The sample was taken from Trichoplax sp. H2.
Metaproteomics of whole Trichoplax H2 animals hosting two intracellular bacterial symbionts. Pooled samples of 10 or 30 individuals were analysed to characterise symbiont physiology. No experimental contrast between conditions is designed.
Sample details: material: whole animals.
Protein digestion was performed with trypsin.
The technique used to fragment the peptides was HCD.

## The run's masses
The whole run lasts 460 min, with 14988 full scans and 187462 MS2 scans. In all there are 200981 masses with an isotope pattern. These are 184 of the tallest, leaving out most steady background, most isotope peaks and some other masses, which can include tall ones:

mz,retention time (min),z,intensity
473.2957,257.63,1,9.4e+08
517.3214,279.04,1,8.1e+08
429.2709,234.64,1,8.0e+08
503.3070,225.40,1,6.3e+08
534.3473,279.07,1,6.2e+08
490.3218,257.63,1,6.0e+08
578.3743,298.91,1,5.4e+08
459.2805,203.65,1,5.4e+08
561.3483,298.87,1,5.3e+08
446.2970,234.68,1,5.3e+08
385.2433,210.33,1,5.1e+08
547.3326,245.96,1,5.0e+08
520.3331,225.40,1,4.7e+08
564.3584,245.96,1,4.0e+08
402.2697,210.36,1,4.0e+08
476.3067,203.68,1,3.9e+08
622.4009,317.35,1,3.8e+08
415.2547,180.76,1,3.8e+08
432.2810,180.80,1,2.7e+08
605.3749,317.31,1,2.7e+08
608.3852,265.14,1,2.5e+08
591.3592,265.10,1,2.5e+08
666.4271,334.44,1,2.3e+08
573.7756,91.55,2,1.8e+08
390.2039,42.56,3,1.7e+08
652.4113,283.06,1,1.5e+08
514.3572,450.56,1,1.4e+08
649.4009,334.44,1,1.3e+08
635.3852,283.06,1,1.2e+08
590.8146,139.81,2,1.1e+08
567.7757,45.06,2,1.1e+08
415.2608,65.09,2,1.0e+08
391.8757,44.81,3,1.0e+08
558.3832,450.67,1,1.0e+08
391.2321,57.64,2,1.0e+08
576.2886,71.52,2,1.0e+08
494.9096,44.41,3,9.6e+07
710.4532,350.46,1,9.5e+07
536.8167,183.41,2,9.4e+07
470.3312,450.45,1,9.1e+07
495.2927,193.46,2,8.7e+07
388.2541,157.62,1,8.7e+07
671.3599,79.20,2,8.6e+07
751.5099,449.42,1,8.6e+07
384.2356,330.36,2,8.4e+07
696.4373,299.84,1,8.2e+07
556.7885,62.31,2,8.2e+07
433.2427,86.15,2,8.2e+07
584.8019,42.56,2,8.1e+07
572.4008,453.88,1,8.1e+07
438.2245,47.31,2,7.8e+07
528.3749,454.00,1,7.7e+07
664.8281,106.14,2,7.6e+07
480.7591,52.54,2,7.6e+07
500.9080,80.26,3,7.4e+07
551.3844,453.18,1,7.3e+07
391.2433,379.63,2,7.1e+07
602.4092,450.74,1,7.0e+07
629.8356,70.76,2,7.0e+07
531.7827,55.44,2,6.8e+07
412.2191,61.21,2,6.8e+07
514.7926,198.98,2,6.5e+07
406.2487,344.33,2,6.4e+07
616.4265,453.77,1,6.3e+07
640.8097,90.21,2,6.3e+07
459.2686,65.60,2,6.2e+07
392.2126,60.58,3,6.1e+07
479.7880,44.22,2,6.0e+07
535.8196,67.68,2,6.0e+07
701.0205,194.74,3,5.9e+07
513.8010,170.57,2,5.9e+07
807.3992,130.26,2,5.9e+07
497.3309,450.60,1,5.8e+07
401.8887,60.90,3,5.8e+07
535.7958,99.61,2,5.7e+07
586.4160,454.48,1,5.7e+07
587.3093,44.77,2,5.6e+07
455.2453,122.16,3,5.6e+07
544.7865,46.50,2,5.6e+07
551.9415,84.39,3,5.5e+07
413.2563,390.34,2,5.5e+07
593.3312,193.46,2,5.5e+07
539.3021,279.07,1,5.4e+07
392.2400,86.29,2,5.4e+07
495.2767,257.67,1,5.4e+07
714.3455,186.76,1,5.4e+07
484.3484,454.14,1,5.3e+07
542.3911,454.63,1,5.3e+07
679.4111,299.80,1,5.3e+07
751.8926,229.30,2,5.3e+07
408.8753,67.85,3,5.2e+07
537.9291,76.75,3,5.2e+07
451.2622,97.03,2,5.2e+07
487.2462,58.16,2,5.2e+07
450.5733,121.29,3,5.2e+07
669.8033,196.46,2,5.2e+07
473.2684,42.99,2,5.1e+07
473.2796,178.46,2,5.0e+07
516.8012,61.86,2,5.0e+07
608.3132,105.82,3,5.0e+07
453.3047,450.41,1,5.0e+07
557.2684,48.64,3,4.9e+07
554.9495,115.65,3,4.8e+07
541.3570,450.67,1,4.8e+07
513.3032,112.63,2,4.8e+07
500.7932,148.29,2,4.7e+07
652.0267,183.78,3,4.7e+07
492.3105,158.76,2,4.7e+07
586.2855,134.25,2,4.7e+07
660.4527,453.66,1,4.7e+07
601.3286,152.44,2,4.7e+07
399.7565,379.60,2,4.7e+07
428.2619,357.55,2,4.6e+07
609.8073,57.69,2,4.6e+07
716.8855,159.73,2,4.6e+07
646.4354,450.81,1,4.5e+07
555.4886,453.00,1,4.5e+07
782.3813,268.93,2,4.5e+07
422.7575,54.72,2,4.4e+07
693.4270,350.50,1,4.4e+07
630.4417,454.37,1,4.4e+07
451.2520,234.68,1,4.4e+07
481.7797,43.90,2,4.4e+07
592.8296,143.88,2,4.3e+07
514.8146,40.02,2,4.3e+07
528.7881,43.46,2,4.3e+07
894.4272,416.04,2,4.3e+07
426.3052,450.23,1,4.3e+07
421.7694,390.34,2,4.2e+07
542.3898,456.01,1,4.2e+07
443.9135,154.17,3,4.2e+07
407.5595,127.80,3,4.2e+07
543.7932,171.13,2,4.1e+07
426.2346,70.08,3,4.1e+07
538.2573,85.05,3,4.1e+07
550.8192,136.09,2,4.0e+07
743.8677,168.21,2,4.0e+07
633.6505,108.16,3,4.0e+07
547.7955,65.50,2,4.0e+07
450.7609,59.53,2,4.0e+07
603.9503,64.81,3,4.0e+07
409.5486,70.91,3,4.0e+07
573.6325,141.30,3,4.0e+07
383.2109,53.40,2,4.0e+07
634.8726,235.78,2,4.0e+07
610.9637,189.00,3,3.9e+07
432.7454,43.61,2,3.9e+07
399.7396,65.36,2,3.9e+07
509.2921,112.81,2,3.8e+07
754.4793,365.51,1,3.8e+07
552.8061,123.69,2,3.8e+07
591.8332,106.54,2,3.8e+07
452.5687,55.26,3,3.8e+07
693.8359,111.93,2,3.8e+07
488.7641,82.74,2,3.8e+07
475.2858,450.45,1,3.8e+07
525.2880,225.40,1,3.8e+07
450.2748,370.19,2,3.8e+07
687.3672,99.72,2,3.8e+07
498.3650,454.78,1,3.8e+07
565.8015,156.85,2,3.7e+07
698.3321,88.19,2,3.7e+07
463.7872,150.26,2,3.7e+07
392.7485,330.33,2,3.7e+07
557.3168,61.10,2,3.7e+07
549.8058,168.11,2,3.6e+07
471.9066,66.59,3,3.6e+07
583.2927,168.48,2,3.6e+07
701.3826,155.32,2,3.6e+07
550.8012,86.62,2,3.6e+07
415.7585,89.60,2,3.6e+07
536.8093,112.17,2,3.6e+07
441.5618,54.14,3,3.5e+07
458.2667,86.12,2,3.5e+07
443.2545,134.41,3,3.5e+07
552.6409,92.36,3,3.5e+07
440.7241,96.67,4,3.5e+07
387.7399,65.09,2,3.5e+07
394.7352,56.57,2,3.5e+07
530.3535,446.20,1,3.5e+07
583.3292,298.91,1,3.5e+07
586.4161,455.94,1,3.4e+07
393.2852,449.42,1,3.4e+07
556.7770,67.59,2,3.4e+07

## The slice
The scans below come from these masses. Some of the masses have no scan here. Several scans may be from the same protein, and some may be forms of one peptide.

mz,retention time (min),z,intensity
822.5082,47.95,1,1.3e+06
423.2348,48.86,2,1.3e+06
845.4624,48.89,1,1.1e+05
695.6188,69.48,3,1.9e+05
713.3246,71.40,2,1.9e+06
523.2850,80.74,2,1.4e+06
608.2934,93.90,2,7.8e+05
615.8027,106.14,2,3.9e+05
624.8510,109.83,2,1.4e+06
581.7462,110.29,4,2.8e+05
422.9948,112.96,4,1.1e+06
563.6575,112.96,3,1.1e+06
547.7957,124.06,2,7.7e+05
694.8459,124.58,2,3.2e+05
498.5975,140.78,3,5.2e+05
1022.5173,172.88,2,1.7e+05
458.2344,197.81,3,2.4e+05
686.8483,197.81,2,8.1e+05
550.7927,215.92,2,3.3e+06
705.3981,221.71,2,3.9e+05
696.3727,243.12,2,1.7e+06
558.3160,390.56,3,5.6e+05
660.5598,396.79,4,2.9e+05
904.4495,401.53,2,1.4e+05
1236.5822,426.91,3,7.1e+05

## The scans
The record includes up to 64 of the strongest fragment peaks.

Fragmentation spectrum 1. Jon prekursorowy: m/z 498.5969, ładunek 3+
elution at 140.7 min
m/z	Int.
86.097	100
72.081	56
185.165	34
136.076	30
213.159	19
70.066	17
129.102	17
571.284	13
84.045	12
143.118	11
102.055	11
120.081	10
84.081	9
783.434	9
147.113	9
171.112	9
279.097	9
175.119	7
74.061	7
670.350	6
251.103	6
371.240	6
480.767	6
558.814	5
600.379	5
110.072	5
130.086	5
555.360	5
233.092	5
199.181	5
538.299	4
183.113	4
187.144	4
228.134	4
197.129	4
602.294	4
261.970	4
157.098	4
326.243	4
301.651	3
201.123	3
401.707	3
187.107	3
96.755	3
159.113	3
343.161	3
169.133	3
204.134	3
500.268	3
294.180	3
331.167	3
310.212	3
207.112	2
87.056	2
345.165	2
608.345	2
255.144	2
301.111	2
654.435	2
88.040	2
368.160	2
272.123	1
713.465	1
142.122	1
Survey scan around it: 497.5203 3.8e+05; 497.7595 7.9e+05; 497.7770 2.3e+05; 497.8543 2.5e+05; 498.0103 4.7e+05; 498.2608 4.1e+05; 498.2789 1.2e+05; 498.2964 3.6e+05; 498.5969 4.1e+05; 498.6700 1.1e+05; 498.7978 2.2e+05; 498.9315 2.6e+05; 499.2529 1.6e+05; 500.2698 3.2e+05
Identified fragments:
86.097: immonium L/I
72.081: immonium V
136.076: immonium Y
70.066: immonium P
129.102: internal VG-CO
84.081: immonium K-NH3
279.097: b2
175.119: y1
74.061: immonium T
251.103: a2
371.240: y3
480.767: y8++
558.814: y10++
600.379: y5
197.129: internal PV
602.294: b11-NH3++
157.098: internal VG
187.107: internal VS
159.113: internal VS-CO
169.133: internal PV-CO
608.345: y11++
88.040: immonium D
272.123: internal DVG
713.465: y6
Putative IDs: {"YDVGVSC(+57.02)LTKPVR": "almost certain"}
Protein: Sortilin-related receptor (TRIADDRAFT_62104, B3SCU9, Trichoplax adhaerens)

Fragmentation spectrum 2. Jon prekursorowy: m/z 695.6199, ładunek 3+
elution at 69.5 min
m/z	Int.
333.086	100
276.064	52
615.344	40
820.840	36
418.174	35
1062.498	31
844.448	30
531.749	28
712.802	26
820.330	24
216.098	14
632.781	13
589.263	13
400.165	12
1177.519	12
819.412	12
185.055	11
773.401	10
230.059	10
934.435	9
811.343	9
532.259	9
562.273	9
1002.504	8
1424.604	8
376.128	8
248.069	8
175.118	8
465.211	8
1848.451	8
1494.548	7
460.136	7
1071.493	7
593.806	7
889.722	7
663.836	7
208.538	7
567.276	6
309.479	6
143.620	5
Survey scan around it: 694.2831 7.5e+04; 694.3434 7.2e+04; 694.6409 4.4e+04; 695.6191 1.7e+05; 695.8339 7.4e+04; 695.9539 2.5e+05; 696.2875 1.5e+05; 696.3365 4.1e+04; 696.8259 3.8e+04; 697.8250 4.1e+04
Identified fragments:
333.086: b3
276.064: b2
1062.498: y9
531.749: y9++
712.802: y12++
820.330: y14++
216.098: internal SQ
632.781: y11++
589.263: y10++
1177.519: y10
819.412: y6
934.435: y7
811.343: y14-H2O++
562.273: y4
1424.604: y12
376.128: internal SQC(+57.02)
248.069: a2
175.118: y1
Putative IDs: {"C(+57.02)DGISQC(+57.02)SN(+0.98)GADEKNC(+57.02)LR": "almost certain"}
Protein: Sortilin-related receptor (TRIADDRAFT_62104, B3SCU9, Trichoplax adhaerens)

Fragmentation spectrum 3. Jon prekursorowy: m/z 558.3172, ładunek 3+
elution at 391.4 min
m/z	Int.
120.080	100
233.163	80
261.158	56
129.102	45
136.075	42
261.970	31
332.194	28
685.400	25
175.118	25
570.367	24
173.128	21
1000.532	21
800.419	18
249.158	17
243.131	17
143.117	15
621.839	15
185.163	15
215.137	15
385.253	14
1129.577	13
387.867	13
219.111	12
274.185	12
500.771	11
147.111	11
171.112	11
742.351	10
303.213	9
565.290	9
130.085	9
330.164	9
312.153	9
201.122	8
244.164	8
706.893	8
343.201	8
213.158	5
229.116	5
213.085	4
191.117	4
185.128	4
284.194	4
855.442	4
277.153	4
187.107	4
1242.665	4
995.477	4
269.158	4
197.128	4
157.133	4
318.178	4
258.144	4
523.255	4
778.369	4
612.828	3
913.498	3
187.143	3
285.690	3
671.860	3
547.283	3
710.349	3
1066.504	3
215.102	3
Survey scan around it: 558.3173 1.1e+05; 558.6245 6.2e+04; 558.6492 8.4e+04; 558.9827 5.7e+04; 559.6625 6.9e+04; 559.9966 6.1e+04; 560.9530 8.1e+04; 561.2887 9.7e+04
Identified fragments:
120.080: immonium F
233.163: a2
261.158: b2
332.194: b3
685.400: y6
175.118: y1
570.367: y5
173.128: internal SL-CO
1000.532: y9
800.419: y7
243.131: internal IE
143.117: internal AV-CO
621.839: y11++
185.163: internal VI-CO
215.137: internal IE-CO
385.253: y3
1129.577: y10
219.111: internal FA
500.771: y9++
171.112: internal AV
565.290: y10++
330.164: internal IES
312.153: internal IES-H2O
201.122: internal SL
706.893: y13++
343.201: y6++
213.158: internal VI
229.116: internal LD
191.117: internal FA-CO
284.194: internal AVI
1242.665: y11
318.178: internal FAV
612.828: y11-H2O++
913.498: y8
285.690: y5++
Putative IDs: {"LFAVIESLDN(+0.98)GKPIR": "highly likely"}
Protein: Aldehyde dehydrogenase domain-containing protein (TRIADDRAFT_23891, B3RW19, Trichoplax adhaerens)

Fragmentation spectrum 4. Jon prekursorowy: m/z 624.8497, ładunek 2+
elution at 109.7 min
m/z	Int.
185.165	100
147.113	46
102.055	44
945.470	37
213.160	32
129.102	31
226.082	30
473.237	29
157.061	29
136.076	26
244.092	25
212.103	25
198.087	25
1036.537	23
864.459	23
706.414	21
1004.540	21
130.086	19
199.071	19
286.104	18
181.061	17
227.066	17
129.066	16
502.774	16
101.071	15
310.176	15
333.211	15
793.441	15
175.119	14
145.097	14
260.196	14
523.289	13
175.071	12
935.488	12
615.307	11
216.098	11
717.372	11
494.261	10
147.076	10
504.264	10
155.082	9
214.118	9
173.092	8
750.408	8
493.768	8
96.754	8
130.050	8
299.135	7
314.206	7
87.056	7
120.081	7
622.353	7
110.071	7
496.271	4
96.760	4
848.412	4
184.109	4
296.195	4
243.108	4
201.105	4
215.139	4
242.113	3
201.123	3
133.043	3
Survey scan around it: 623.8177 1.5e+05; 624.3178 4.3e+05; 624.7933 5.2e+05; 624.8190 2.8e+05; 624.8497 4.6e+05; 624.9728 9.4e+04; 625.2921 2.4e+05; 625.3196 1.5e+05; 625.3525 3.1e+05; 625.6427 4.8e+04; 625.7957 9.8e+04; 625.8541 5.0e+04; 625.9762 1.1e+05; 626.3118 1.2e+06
Identified fragments:
185.165: a2
147.113: y1
213.160: b2
129.102: y1-H2O
136.076: immonium Y
1036.537: y9
864.459: y7
130.086: y1-NH3
101.071: immonium Q
310.176: y2
523.289: y4
935.488: y8
750.408: y6
314.206: b3
87.056: immonium N
622.353: y5
296.195: b3-H2O
Putative IDs: {"LVTANQVNVYK": "almost certain"}
Protein: Sortilin-related receptor (TRIADDRAFT_62104, B3SCU9, Trichoplax adhaerens)
Likely co-fragmented peptide: SSEPMNVDEIK/2 at m/z 624.79, with b2 175.071, y2 260.196, y4 504.264, y6 717.372, y7 848.412, y8 945.470

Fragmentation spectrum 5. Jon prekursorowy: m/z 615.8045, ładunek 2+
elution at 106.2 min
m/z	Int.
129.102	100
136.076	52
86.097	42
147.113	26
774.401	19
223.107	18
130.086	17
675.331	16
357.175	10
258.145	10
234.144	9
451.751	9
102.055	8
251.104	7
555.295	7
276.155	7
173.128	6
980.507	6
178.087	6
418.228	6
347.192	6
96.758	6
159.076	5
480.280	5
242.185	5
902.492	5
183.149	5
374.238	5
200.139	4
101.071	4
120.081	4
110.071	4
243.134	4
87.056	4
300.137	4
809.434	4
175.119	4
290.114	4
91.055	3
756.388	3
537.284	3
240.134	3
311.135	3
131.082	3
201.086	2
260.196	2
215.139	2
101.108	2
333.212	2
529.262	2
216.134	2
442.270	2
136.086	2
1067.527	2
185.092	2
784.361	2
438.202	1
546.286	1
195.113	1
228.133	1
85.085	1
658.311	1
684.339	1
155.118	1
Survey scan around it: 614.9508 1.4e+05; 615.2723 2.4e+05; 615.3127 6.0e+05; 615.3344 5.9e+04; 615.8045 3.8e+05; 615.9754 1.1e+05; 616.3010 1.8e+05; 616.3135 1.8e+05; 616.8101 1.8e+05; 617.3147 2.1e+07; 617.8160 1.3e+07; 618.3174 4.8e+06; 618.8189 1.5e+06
Identified fragments:
129.102: y1-H2O
136.076: immonium Y
86.097: immonium L/I
147.113: y1
223.107: a2
130.086: y1-NH3
234.144: y2
102.055: immonium E
251.104: b2
980.507: y9
480.280: y4
120.081: immonium F
87.056: immonium N
809.434: y7
290.114: b3-H2O
101.108: immonium K
333.212: y3
216.134: y2-H2O
1067.527: y10
Putative IDs: {"YSGNSEIFVSK": "almost certain"}
Protein: Sortilin-related receptor (TRIADDRAFT_62104, B3SCU9, Trichoplax adhaerens)

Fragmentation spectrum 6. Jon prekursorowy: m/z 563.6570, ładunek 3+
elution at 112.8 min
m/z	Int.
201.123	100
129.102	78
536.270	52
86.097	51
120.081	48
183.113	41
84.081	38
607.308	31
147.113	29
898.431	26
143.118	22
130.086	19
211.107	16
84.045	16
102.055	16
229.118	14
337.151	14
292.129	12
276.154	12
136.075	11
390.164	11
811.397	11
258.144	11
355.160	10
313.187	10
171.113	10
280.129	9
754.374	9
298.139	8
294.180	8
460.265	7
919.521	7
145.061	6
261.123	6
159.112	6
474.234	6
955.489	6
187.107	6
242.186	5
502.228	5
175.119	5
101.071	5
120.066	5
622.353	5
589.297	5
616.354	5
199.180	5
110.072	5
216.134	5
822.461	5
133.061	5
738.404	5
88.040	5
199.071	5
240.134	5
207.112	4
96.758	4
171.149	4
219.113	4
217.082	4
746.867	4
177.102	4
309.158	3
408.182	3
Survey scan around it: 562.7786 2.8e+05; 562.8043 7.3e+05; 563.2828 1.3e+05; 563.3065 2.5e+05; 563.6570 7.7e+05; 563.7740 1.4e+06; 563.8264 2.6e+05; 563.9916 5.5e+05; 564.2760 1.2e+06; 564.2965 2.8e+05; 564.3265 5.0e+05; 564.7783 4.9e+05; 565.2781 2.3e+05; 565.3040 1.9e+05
Identified fragments:
129.102: y1-H2O
86.097: immonium L/I
120.081: immonium F
84.081: immonium K-NH3
147.113: y1
130.086: y1-NH3
84.045: immonium E-H2O
102.055: a1
313.187: internal KPS
294.180: y2
460.265: y8++
919.521: y8
101.071: immonium Q
622.353: y5
616.354: y11++
199.071: b2-H2O
217.082: b2
Putative IDs: {"ESLKPSKPTVSQIFK": "almost certain"}
Protein: Aldehyde dehydrogenase domain-containing protein (TRIADDRAFT_23891, B3RW19, Trichoplax adhaerens)
Likely co-fragmented peptide: EVSGFAPYEK/2 at m/z 563.77, with b2 229.118, y2 276.154, y4 536.270, y5 607.308, y6 754.374, y7 811.397, y8 898.431

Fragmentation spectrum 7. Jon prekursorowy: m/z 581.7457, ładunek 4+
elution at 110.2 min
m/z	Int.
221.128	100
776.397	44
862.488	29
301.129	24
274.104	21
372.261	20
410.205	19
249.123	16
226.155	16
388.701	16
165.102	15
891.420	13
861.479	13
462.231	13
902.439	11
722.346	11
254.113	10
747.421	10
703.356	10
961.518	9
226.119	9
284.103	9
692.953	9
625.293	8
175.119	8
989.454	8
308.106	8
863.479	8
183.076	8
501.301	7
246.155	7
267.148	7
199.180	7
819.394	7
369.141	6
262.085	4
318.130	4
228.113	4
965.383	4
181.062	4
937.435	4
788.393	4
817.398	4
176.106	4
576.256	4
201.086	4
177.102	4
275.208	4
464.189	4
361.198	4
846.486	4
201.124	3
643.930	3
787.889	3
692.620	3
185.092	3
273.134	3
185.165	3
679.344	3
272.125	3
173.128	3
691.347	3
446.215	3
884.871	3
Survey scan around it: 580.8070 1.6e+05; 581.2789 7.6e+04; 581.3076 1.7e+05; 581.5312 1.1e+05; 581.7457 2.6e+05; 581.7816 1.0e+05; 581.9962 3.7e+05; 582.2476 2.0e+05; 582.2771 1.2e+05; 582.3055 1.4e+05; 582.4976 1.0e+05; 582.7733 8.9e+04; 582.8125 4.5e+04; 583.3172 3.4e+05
Identified fragments:
221.128: a2
372.261: y3
249.123: b2
703.356: y6
989.454: y9
501.301: y4
817.398: y7
275.208: y2
692.620: y17+++
884.871: y15++
Putative IDs: {"TFFC(+57.02)DKFNDC(+57.02)GDNSDEPKK": "highly likely"}
Protein: Sortilin-related receptor (TRIADDRAFT_62104, B3SCU9, Trichoplax adhaerens)

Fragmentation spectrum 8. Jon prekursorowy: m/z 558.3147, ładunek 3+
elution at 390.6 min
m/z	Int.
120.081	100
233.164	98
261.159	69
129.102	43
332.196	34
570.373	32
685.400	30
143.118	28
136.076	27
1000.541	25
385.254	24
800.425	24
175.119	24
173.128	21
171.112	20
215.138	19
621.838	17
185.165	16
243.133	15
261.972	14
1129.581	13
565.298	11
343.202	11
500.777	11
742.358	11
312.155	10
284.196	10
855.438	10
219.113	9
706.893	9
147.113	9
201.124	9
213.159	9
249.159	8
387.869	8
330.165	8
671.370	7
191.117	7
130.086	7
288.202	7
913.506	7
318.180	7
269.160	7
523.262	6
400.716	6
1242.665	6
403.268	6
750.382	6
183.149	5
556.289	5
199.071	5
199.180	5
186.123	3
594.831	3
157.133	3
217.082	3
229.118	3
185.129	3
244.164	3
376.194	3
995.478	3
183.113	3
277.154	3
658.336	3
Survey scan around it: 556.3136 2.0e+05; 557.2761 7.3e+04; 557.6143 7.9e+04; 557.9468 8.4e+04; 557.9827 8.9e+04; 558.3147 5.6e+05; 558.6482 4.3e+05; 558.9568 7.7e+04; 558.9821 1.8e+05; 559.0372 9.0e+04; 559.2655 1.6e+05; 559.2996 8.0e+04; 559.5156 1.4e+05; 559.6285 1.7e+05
Same precursor as scan 3. The peaks in common include that scan's y8, y9, y9++, y10, y10++, y11, y11++ and y13++.
Identified fragments:
120.081: immonium F
233.164: a2
261.159: b2
332.196: b3
570.373: y5
685.400: y6
143.118: internal AV-CO
1000.541: y9
385.254: y3
800.425: y7
175.119: y1
173.128: internal SL-CO
171.112: internal AV
215.138: internal IE-CO
621.838: y11++
185.165: internal VI-CO
243.133: internal IE
1129.581: y10
565.298: y10++
343.202: y6++
500.777: y9++
312.155: internal IES-H2O
284.196: internal AVI
219.113: internal FA
706.893: y13++
201.124: internal SL
213.159: internal VI
330.165: internal IES
671.370: y12++
191.117: internal FA-CO
288.202: y2
913.506: y8
318.180: internal FAV
400.716: y7++
1242.665: y11
556.289: y10-H2O++
199.071: internal ES-H2O
186.123: internal GK
217.082: internal ES
229.118: internal LD
183.113: internal SL-H2O
Putative IDs: {"LFAVIESLDN(+0.98)GKPIR": "almost certain"}
Protein: Aldehyde dehydrogenase domain-containing protein (TRIADDRAFT_23891, B3RW19, Trichoplax adhaerens)

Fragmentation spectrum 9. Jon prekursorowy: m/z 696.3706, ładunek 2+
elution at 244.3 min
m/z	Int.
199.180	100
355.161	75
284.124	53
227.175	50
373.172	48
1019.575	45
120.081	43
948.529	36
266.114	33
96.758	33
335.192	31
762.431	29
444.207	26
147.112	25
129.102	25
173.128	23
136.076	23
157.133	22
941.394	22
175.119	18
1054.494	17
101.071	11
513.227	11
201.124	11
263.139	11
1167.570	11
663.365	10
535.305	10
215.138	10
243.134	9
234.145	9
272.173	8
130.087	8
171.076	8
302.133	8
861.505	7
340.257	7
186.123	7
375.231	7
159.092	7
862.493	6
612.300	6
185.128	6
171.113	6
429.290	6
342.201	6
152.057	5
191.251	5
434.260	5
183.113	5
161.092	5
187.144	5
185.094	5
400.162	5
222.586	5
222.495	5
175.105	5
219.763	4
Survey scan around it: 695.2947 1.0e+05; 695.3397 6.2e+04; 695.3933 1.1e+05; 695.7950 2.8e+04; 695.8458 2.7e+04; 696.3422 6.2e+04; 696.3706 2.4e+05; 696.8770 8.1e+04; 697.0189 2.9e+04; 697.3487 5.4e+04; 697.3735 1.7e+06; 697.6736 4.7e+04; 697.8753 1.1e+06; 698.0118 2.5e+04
Identified fragments:
355.161: b4-H2O
284.124: b3-H2O
373.172: b4
1019.575: y10
948.529: y9
335.192: y3
762.431: y7
444.207: b5
147.112: y1
129.102: y1-H2O
173.128: internal TV-CO
101.071: immonium Q
513.227: b6-H2O
201.124: internal TV
663.365: y6
535.305: y5
234.145: y2
130.087: y1-NH3
302.133: b3
861.505: y8
612.300: b7-H2O
434.260: y4
183.113: internal TV-H2O
Putative IDs: {"(+42.01)-ASTAASVVQTVTSK": "almost certain"}
Protein: Aldehyde dehydrogenase domain-containing protein (TRIADDRAFT_23891, B3RW19, Trichoplax adhaerens)

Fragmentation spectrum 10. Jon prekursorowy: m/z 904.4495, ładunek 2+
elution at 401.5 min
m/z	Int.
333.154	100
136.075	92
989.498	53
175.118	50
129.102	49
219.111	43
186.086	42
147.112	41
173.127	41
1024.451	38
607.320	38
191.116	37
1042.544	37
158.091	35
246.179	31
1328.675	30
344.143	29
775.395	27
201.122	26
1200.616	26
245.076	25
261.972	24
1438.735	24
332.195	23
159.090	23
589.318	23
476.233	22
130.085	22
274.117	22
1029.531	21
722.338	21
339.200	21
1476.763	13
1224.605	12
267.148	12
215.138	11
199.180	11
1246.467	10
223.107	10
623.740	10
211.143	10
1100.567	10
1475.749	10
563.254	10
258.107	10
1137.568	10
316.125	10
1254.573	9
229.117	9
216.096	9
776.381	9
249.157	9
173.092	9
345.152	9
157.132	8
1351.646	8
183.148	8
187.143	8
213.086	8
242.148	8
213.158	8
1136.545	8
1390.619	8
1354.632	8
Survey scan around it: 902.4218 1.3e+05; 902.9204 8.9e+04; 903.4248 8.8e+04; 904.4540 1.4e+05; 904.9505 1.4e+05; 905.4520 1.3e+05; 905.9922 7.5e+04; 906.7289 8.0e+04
Identified fragments:
333.154: b3
129.102: y1-H2O
186.086: b2
147.112: y1
1042.544: y9
158.091: a2
246.179: y2
1328.675: y13
344.143: internal LDD
775.395: y6
1200.616: y11
159.090: immonium W
589.318: y5
476.233: y4
130.085: y1-NH3
1476.763: y14 iso1
1475.749: y14
316.125: b3-NH3
216.096: internal GTG
Putative IDs: {"NAFFGAGTGPIWLDDVK": "highly likely"}
Protein: Sortilin-related receptor (TRIADDRAFT_62104, B3SCU9, Trichoplax adhaerens)

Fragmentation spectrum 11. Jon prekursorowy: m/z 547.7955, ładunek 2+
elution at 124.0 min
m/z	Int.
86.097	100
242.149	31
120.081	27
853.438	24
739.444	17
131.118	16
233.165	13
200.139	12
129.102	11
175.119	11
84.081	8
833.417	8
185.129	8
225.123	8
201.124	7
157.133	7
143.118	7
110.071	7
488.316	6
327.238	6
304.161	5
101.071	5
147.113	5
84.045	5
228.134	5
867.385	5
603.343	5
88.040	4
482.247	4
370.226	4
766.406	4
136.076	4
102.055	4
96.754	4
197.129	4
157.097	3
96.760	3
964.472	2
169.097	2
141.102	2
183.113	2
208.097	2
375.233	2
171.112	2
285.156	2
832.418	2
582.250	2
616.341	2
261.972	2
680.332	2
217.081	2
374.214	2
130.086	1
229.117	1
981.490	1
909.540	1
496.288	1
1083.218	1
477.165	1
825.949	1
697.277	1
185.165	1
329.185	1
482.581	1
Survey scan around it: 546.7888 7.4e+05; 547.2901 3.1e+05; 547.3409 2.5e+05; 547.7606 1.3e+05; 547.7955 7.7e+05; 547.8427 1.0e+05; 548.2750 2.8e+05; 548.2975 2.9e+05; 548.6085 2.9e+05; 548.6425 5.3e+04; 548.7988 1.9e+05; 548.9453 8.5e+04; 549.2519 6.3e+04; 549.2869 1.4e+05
Identified fragments:
86.097: immonium L/I
242.149: b2
853.438: y7
175.119: y1
225.123: b2-NH3
201.124: internal TV
488.316: y4
101.071: immonium Q
84.045: immonium Q-NH3
603.343: y5
88.040: immonium D
482.247: y8-H2O++
766.406: y6
136.076: immonium Y
964.472: y8-NH3
183.113: internal TV-H2O
375.233: y3
229.117: internal DL
981.490: y8
329.185: b3
Putative IDs: {"IQSYDLTVR": "almost certain"}
Protein: Sortilin-related receptor (TRIADDRAFT_62104, B3SCU9, Trichoplax adhaerens)

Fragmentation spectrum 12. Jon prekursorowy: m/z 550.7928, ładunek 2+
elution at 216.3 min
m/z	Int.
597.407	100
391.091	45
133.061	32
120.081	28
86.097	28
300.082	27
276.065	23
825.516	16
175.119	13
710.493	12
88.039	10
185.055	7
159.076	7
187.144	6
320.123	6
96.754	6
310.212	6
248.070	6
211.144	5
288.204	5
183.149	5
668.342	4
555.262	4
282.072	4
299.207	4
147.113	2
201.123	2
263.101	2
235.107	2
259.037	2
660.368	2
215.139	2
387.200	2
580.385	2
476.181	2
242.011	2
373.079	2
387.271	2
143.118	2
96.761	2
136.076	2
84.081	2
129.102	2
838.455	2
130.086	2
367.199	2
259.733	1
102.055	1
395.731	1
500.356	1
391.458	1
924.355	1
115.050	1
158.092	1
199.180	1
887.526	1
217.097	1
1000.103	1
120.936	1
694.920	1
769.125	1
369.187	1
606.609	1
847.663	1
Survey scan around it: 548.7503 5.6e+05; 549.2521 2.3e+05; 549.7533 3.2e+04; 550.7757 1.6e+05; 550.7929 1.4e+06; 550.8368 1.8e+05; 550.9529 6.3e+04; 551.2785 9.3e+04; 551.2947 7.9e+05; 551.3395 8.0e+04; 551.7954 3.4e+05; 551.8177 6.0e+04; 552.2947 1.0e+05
Identified fragments:
597.407: y5
391.091: b3
86.097: immonium L/I
276.065: b2
825.516: y7
175.119: y1
710.493: y6
88.039: a1
310.212: internal PIV
248.070: a2
211.144: internal IP
288.204: y2
183.149: internal IP-CO
299.207: y5++
580.385: y5-NH3
373.079: b3-H2O
387.271: y3
500.356: y4
158.092: y1-NH3
Putative IDs: {"DC(+57.02)DIPIVIR": "almost certain"}
Protein: Aldehyde dehydrogenase domain-containing protein (TRIADDRAFT_23891, B3RW19, Trichoplax adhaerens)

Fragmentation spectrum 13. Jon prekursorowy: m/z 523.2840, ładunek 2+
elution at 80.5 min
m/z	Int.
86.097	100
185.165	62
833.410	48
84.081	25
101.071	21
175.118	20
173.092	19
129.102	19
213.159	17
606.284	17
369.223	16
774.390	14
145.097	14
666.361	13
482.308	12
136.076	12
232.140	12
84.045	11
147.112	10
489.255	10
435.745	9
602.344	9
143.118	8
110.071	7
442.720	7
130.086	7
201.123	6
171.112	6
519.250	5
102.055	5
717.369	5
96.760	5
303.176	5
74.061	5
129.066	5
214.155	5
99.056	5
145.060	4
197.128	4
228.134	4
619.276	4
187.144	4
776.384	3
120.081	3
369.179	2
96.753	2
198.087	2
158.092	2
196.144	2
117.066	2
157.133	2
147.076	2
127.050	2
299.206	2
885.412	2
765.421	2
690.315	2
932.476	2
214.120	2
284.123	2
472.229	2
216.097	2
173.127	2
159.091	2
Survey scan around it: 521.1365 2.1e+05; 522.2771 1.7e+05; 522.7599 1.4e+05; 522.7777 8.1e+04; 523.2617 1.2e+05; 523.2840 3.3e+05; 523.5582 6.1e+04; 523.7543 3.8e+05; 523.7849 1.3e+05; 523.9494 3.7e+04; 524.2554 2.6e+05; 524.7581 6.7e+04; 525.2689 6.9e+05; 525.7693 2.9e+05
Identified fragments:
86.097: immonium L/I
185.165: a2
833.410: y9
175.118: y1
213.159: b2
606.284: y6
232.140: y2
84.045: immonium E-H2O
143.118: internal GL-CO
201.123: internal LS
171.112: internal GL
519.250: y5
102.055: immonium E
228.134: internal GGL
776.384: y8
158.092: y1-NH3
932.476: y10
214.120: internal VGG
173.127: internal LS-CO
Putative IDs: {"LVGGLSSAEGR": "almost certain"}
Protein: Sortilin-related receptor (TRIADDRAFT_62104, B3SCU9, Trichoplax adhaerens)

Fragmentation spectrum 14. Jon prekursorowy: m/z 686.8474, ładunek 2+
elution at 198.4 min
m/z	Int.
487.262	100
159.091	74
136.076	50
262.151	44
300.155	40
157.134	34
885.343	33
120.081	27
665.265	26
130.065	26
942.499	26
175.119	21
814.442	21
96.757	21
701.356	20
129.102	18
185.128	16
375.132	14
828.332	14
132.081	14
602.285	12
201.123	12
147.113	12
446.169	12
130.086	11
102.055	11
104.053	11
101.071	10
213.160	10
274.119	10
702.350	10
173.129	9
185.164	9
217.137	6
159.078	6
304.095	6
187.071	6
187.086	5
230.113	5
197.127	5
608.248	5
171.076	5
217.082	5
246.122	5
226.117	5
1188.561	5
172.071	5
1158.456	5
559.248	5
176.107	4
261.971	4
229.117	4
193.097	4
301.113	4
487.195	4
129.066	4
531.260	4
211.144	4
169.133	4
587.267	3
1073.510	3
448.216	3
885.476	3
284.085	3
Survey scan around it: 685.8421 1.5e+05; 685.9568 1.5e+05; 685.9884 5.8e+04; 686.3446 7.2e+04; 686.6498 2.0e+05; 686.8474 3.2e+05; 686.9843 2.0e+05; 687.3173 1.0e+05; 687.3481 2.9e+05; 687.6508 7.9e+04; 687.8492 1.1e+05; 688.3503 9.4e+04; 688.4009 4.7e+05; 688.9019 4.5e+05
Identified fragments:
487.262: y4
300.155: b3
157.134: a2
942.499: y9
175.119: y1
814.442: y7
701.356: y6
185.128: b2
375.132: internal DMGA
602.285: y5
104.053: immonium M
101.071: immonium Q
304.095: internal DMG
1188.561: y11
559.248: b6
531.260: a6
885.476: y8
Putative IDs: {"AIDMGAIVDPSQR": "almost certain"}
Protein: Aldehyde dehydrogenase domain-containing protein (TRIADDRAFT_23891, B3RW19, Trichoplax adhaerens)
Likely co-fragmented peptide: AGTSTQVGVVSWGYGC(+57.02)ADSR/3 at m/z 686.65, with b2 129.066, b3 230.113, y2 262.151, y4 448.216, y5 608.248, y6 665.265, y7 828.332, y10 1158.456

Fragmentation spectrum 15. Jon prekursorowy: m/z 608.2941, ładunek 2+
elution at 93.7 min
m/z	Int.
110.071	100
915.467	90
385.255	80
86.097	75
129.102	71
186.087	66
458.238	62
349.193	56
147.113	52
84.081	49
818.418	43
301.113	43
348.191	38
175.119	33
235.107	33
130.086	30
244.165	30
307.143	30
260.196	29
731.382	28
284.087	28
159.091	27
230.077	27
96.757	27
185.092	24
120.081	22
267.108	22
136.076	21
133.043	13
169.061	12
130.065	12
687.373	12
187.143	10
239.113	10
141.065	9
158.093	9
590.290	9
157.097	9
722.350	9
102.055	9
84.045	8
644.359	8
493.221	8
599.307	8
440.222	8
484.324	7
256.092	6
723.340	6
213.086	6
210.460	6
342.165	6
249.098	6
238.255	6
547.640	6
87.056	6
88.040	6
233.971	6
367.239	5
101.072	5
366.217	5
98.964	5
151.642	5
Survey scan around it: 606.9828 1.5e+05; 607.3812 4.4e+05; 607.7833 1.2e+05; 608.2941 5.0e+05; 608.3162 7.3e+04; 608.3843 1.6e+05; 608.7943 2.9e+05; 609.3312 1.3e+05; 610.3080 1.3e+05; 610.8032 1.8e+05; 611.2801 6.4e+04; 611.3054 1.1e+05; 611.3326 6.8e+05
Identified fragments:
915.467: y8
385.255: y3
86.097: immonium L/I
186.087: b2
458.238: y8++
818.418: y7
301.113: b3
175.119: y1
731.382: y6
284.087: b3-NH3
133.043: immonium C(cam)
169.061: b2-NH3
158.093: a2
644.359: y5
484.324: y4
87.056: immonium N
88.040: immonium D
Putative IDs: {"ANDPSSC(+57.02)VPIR": "almost certain"}
Protein: Sortilin-related receptor (TRIADDRAFT_62104, B3SCU9, Trichoplax adhaerens)

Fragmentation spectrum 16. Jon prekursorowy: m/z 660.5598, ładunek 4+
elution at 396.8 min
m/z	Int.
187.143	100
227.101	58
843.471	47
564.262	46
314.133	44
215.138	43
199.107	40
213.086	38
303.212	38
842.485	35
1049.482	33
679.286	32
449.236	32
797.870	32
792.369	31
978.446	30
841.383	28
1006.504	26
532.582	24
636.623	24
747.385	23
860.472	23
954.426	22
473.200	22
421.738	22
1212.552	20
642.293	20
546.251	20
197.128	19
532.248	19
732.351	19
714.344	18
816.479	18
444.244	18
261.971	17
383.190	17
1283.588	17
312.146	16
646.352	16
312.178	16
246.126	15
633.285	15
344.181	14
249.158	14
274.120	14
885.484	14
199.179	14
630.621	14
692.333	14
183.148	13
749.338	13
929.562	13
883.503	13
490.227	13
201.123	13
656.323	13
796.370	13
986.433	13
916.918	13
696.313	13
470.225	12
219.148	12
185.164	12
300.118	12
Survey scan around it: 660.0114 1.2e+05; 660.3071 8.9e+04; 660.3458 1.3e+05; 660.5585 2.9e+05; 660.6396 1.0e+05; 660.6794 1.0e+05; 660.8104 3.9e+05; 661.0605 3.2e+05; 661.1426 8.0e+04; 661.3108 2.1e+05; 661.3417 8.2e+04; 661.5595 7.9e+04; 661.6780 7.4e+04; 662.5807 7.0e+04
Identified fragments:
187.143: a2
227.101: y5+++
564.262: b5
314.133: internal PES
215.138: b2
213.086: internal PD
1049.482: y8
679.286: y5
449.236: y3
797.870: y13++
792.369: y6
978.446: y7
841.383: y14++
532.582: y13+++ iso1
636.623: y16+++
954.426: y16++
1212.552: y9
642.293: y10++
546.251: b5-H2O
197.128: b2-H2O
532.248: y13+++
732.351: b7
714.344: b7-H2O
383.190: internal PDVA
1283.588: y10
312.178: y2
633.285: y10-H2O++
344.181: b3
274.120: y4-NH3++
749.338: y12++
300.118: internal SPD
Putative IDs: {"TLEYGPAPESPDVAYAWLDDHHR": "almost certain"}
Protein: Aldehyde dehydrogenase domain-containing protein (TRIADDRAFT_23891, B3RW19, Trichoplax adhaerens)

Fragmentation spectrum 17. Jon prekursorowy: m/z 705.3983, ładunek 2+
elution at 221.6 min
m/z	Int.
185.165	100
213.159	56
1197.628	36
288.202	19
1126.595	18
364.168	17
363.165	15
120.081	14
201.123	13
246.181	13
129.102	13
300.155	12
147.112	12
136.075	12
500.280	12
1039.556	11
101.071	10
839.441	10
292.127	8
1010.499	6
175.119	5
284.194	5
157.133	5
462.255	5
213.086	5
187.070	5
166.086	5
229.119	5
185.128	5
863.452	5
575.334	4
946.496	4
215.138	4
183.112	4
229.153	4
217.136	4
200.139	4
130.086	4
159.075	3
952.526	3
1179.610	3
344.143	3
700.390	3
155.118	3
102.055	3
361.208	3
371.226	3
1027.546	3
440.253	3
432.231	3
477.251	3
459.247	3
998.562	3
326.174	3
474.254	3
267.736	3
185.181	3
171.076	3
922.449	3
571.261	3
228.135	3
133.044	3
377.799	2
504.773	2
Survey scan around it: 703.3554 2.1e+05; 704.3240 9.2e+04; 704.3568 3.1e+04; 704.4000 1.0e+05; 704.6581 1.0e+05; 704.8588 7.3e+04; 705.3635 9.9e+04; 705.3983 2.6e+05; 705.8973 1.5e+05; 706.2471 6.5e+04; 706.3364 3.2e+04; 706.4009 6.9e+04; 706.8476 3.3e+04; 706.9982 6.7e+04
Identified fragments:
185.165: a2
213.159: b2
1197.628: y11
1126.595: y10
201.123: internal SL
246.181: y2
129.102: y1-H2O
147.112: y1
136.075: immonium Y
1039.556: y9
839.441: y7
284.194: b3
157.133: internal IA-CO
462.255: y4
185.128: internal IA
575.334: y5
215.138: internal LT
183.112: internal SL-H2O
229.153: y2-NH3
130.086: y1-NH3
159.075: internal AS
952.526: y8
1179.610: y11-H2O
361.208: y3
371.226: b4
440.253: b5-H2O
Putative IDs: {"VIASSLTYLTDVK": "almost certain"}
Protein: Sortilin-related receptor (TRIADDRAFT_62104, B3SCU9, Trichoplax adhaerens)
Likely co-fragmented peptide: GELVM(+15.99)YTVPDLR/2 at m/z 704.86, with y1 175.119, b2 187.070, y2 288.202, b3 300.155, y4 500.280, y6 700.390, y7 863.452

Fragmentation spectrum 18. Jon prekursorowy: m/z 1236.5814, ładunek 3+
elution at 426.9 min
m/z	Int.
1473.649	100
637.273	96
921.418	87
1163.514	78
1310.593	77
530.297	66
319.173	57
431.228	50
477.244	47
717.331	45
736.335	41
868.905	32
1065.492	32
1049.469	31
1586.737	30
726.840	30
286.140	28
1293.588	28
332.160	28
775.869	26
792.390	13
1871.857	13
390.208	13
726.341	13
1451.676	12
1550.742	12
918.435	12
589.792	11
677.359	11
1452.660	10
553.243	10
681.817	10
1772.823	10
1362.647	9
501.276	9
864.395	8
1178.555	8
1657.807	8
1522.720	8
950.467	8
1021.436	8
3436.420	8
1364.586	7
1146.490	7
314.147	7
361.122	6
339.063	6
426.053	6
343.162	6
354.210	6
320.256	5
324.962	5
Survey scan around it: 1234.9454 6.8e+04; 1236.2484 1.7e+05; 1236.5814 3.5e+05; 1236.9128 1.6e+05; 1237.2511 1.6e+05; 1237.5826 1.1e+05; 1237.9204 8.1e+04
Identified fragments:
1473.649: y13
637.273: y6
921.418: y9
1163.514: y11
1310.593: y12
530.297: b5
319.173: y3
431.228: b4
477.244: y5
736.335: y7
1065.492: b10
1049.469: y10
1586.737: y14
286.140: internal VEG
1293.588: b12
332.160: b3
792.390: b7
1871.857: y17
390.208: y4
1451.676: b14
1550.742: b15
677.359: b6
553.243: internal YFNQ
1772.823: y16
1362.647: b13-H2O
864.395: y8
1178.555: b11
1657.807: y15
950.467: b9
1146.490: y11-NH3
314.147: b3-H2O
Putative IDs: {"SPFVVFDSADLDSAVEGVVDAIYFNQGQVC(+57.02)SAGSR at M+1": "almost certain"}
Protein: Aldehyde dehydrogenase domain-containing protein (TRIADDRAFT_23891, B3RW19, Trichoplax adhaerens)

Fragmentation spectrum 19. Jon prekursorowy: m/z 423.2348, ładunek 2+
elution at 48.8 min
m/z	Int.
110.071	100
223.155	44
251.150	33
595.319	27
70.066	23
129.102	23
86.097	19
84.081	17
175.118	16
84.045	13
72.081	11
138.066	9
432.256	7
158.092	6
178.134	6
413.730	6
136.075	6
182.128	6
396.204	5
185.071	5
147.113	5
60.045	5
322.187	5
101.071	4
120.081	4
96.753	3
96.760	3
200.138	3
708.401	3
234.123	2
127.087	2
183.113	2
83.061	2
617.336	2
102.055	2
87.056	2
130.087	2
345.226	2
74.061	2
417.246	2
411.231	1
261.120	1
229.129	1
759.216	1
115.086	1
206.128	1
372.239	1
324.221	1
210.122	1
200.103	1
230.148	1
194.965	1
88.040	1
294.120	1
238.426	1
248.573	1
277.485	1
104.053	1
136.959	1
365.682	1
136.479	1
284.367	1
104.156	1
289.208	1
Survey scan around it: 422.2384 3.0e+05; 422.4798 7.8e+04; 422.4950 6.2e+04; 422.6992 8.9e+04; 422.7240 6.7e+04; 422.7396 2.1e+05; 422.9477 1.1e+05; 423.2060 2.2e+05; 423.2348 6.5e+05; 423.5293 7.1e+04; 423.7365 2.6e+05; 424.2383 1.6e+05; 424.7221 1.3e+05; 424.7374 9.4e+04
Identified fragments:
110.071: immonium H
223.155: a2
251.150: b2
595.319: y5
86.097: immonium L/I
175.118: y1
72.081: immonium V
432.256: y4
158.092: y1-NH3
136.075: immonium Y
396.204: b3-H2O
60.045: immonium S
708.401: y6
345.226: y3
229.129: y2-NH3
Putative IDs: {"HLYSVAR": "almost certain"}
Protein: Aldehyde dehydrogenase domain-containing protein (TRIADDRAFT_23891, B3RW19, Trichoplax adhaerens)

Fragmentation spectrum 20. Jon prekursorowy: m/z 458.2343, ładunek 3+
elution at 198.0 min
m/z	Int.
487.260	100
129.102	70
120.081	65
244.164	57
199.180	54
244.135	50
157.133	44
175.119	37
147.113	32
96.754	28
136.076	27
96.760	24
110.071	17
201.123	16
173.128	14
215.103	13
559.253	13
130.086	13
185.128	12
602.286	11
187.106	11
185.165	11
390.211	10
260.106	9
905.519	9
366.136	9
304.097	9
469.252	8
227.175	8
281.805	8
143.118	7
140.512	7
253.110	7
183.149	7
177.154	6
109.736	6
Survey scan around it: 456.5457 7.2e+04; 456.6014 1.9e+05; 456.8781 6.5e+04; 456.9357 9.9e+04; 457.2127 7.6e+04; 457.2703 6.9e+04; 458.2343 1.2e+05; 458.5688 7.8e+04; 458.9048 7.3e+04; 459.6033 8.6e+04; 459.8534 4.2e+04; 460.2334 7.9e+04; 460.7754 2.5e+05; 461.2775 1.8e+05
The same neutral mass as scan 14, in a different charge state and at about the same time. Recurring here: scan 14's b2, b6, y1, y4 and y5.
Identified fragments:
487.260: y4
244.135: y4++
157.133: a2
175.119: y1
559.253: b6
185.128: b2
602.286: y5
390.211: y3
260.106: internal MGA
304.097: internal DMG
469.252: y4-H2O
Putative IDs: {"AIDMGAIVDPSQR": "almost certain"}
Protein: Aldehyde dehydrogenase domain-containing protein (TRIADDRAFT_23891, B3RW19, Trichoplax adhaerens)

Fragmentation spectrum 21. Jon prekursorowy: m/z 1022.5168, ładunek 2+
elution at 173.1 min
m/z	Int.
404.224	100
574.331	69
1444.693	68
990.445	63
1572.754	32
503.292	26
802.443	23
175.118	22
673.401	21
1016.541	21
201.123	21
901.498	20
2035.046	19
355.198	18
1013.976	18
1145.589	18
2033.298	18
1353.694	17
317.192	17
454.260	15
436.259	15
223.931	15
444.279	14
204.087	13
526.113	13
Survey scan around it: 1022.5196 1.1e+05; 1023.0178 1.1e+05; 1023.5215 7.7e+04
Identified fragments:
404.224: y4
574.331: y6
1444.693: y14
1572.754: y15
503.292: y5
802.443: y8
175.118: y1
673.401: y7
1016.541: y10
201.123: internal TV
901.498: y9
355.198: b4-H2O
1145.589: y11
317.192: y3
454.260: b5-H2O
Putative IDs: {"LASTVQGNQEDVEVAVSAAR": "almost certain"}
Protein: Aldehyde dehydrogenase domain-containing protein (TRIADDRAFT_23891, B3RW19, Trichoplax adhaerens)

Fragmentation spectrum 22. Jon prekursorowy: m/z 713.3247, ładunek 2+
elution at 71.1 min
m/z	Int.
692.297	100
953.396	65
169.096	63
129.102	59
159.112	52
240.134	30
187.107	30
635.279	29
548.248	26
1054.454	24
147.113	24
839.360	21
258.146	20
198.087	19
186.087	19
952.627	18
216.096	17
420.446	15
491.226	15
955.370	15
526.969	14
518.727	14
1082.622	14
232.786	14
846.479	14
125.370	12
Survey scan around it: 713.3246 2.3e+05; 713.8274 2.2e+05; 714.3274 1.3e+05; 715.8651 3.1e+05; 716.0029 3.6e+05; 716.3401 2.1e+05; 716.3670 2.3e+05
Identified fragments:
692.297: y7
953.396: y9
169.096: b2-H2O
129.102: y1-H2O
159.112: a2
240.134: b3-H2O
187.107: b2
635.279: y6
548.248: y5
1054.454: y10
147.113: y1
839.360: y8
258.146: b3
198.087: internal NT-H2O
186.087: internal AN
216.096: internal NT
491.226: y4
518.727: y10-H2O++
Putative IDs: {"VSANTNFGSGPC(+57.02)SK": "almost certain"}
Protein: Sortilin-related receptor (TRIADDRAFT_62104, B3SCU9, Trichoplax adhaerens)

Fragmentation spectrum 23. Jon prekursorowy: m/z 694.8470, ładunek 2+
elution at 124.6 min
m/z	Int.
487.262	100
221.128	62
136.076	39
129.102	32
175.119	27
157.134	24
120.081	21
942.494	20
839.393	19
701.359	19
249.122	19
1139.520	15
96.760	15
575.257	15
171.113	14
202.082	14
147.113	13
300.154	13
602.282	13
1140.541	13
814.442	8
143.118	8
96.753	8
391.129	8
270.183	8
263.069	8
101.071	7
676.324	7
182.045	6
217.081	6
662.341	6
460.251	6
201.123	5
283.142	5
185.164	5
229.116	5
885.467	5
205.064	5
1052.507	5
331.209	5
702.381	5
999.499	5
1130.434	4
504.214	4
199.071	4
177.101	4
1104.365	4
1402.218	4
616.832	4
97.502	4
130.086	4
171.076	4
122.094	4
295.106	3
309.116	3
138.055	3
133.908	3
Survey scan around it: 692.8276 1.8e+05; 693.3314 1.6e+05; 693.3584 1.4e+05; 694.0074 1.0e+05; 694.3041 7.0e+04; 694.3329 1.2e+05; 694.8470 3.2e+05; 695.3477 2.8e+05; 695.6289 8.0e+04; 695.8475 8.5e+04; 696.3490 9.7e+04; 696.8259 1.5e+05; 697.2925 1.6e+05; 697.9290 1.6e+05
Relative to scan 20, the neutral mass is about 16.00 Da heavier. Shared peaks include that scan's y1, y4 and y5. Shifted by that mass: scan 20's b6 to 575.257.
Identified fragments:
487.262: y4
175.119: y1
157.134: a2
942.494: y9
701.359: y6
575.257: b6
300.154: b3
602.282: y5
814.442: y7
391.129: internal DM(+15.99)GA
101.071: immonium Q
885.467: y8
999.499: b10
504.214: b5
Putative IDs: {"AIDM(+15.99)GAIVDPSQR": "almost certain"}
Protein: Aldehyde dehydrogenase domain-containing protein (TRIADDRAFT_23891, B3RW19, Trichoplax adhaerens)

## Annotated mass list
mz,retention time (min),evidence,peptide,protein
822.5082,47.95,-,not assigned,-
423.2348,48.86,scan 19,HLYSVAR,Aldehyde dehydrogenase domain-containing protein (B3RW19)
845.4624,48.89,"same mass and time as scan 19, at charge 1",HLYSVAR,Aldehyde dehydrogenase domain-containing protein (B3RW19)
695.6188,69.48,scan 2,C(+57.02)DGISQC(+57.02)SN(+0.98)GADEKNC(+57.02)LR,Sortilin-related receptor (B3SCU9)
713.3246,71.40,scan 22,VSANTNFGSGPC(+57.02)SK,Sortilin-related receptor (B3SCU9)
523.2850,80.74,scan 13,LVGGLSSAEGR,Sortilin-related receptor (B3SCU9)
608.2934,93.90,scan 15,ANDPSSC(+57.02)VPIR,Sortilin-related receptor (B3SCU9)
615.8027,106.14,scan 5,YSGNSEIFVSK,Sortilin-related receptor (B3SCU9)
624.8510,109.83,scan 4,LVTANQVNVYK,Sortilin-related receptor (B3SCU9)
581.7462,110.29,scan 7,TFFC(+57.02)DKFNDC(+57.02)GDNSDEPKK,Sortilin-related receptor (B3SCU9)
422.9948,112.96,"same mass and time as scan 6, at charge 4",ESLKPSKPTVSQIFK,Aldehyde dehydrogenase domain-containing protein (B3RW19)
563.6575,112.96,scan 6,ESLKPSKPTVSQIFK,Aldehyde dehydrogenase domain-containing protein (B3RW19)
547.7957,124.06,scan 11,IQSYDLTVR,Sortilin-related receptor (B3SCU9)
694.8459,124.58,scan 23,AIDM(+15.99)GAIVDPSQR,Aldehyde dehydrogenase domain-containing protein (B3RW19)
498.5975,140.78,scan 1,YDVGVSC(+57.02)LTKPVR,Sortilin-related receptor (B3SCU9)
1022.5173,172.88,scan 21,LASTVQGNQEDVEVAVSAAR,Aldehyde dehydrogenase domain-containing protein (B3RW19)
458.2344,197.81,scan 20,AIDMGAIVDPSQR,Aldehyde dehydrogenase domain-containing protein (B3RW19)
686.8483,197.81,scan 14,AIDMGAIVDPSQR,Aldehyde dehydrogenase domain-containing protein (B3RW19)
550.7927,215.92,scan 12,DC(+57.02)DIPIVIR,Aldehyde dehydrogenase domain-containing protein (B3RW19)
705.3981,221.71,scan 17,VIASSLTYLTDVK,Sortilin-related receptor (B3SCU9)
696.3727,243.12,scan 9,(+42.01)-ASTAASVVQTVTSK,Aldehyde dehydrogenase domain-containing protein (B3RW19)
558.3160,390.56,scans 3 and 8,LFAVIESLDN(+0.98)GKPIR,Aldehyde dehydrogenase domain-containing protein (B3RW19)
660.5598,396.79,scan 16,TLEYGPAPESPDVAYAWLDDHHR,Aldehyde dehydrogenase domain-containing protein (B3RW19)
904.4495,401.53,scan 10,NAFFGAGTGPIWLDDVK,Sortilin-related receptor (B3SCU9)
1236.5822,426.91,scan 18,SPFVVFDSADLDSAVEGVVDAIYFNQGQVC(+57.02)SAGSR at M+1,Aldehyde dehydrogenase domain-containing protein (B3RW19)

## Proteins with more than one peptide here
- Scans 1, 2, 4, 5, 7, 10, 11, 13, 15, 17 and 22: 11 peptides of Sortilin-related receptor (TRIADDRAFT_62104, B3SCU9, Trichoplax adhaerens). These scans cover residues 92-104, 311-329, 904-914, 1002-1025, 1383-1399, 1467-1484, 1967-1986, 2022-2032 and 2103-2116 of its 2216 residues.
- Scans 3, 6, 8, 9, 12, 14, 16, 18, 19, 20, 21 and 23: 9 peptides of Aldehyde dehydrogenase domain-containing protein (TRIADDRAFT_23891, B3RW19, Trichoplax adhaerens). These scans cover residues 2-15, 24-61, 91-110, 127-133, 141-155, 159-167, 301-335 and 366-378 of its 852 residues.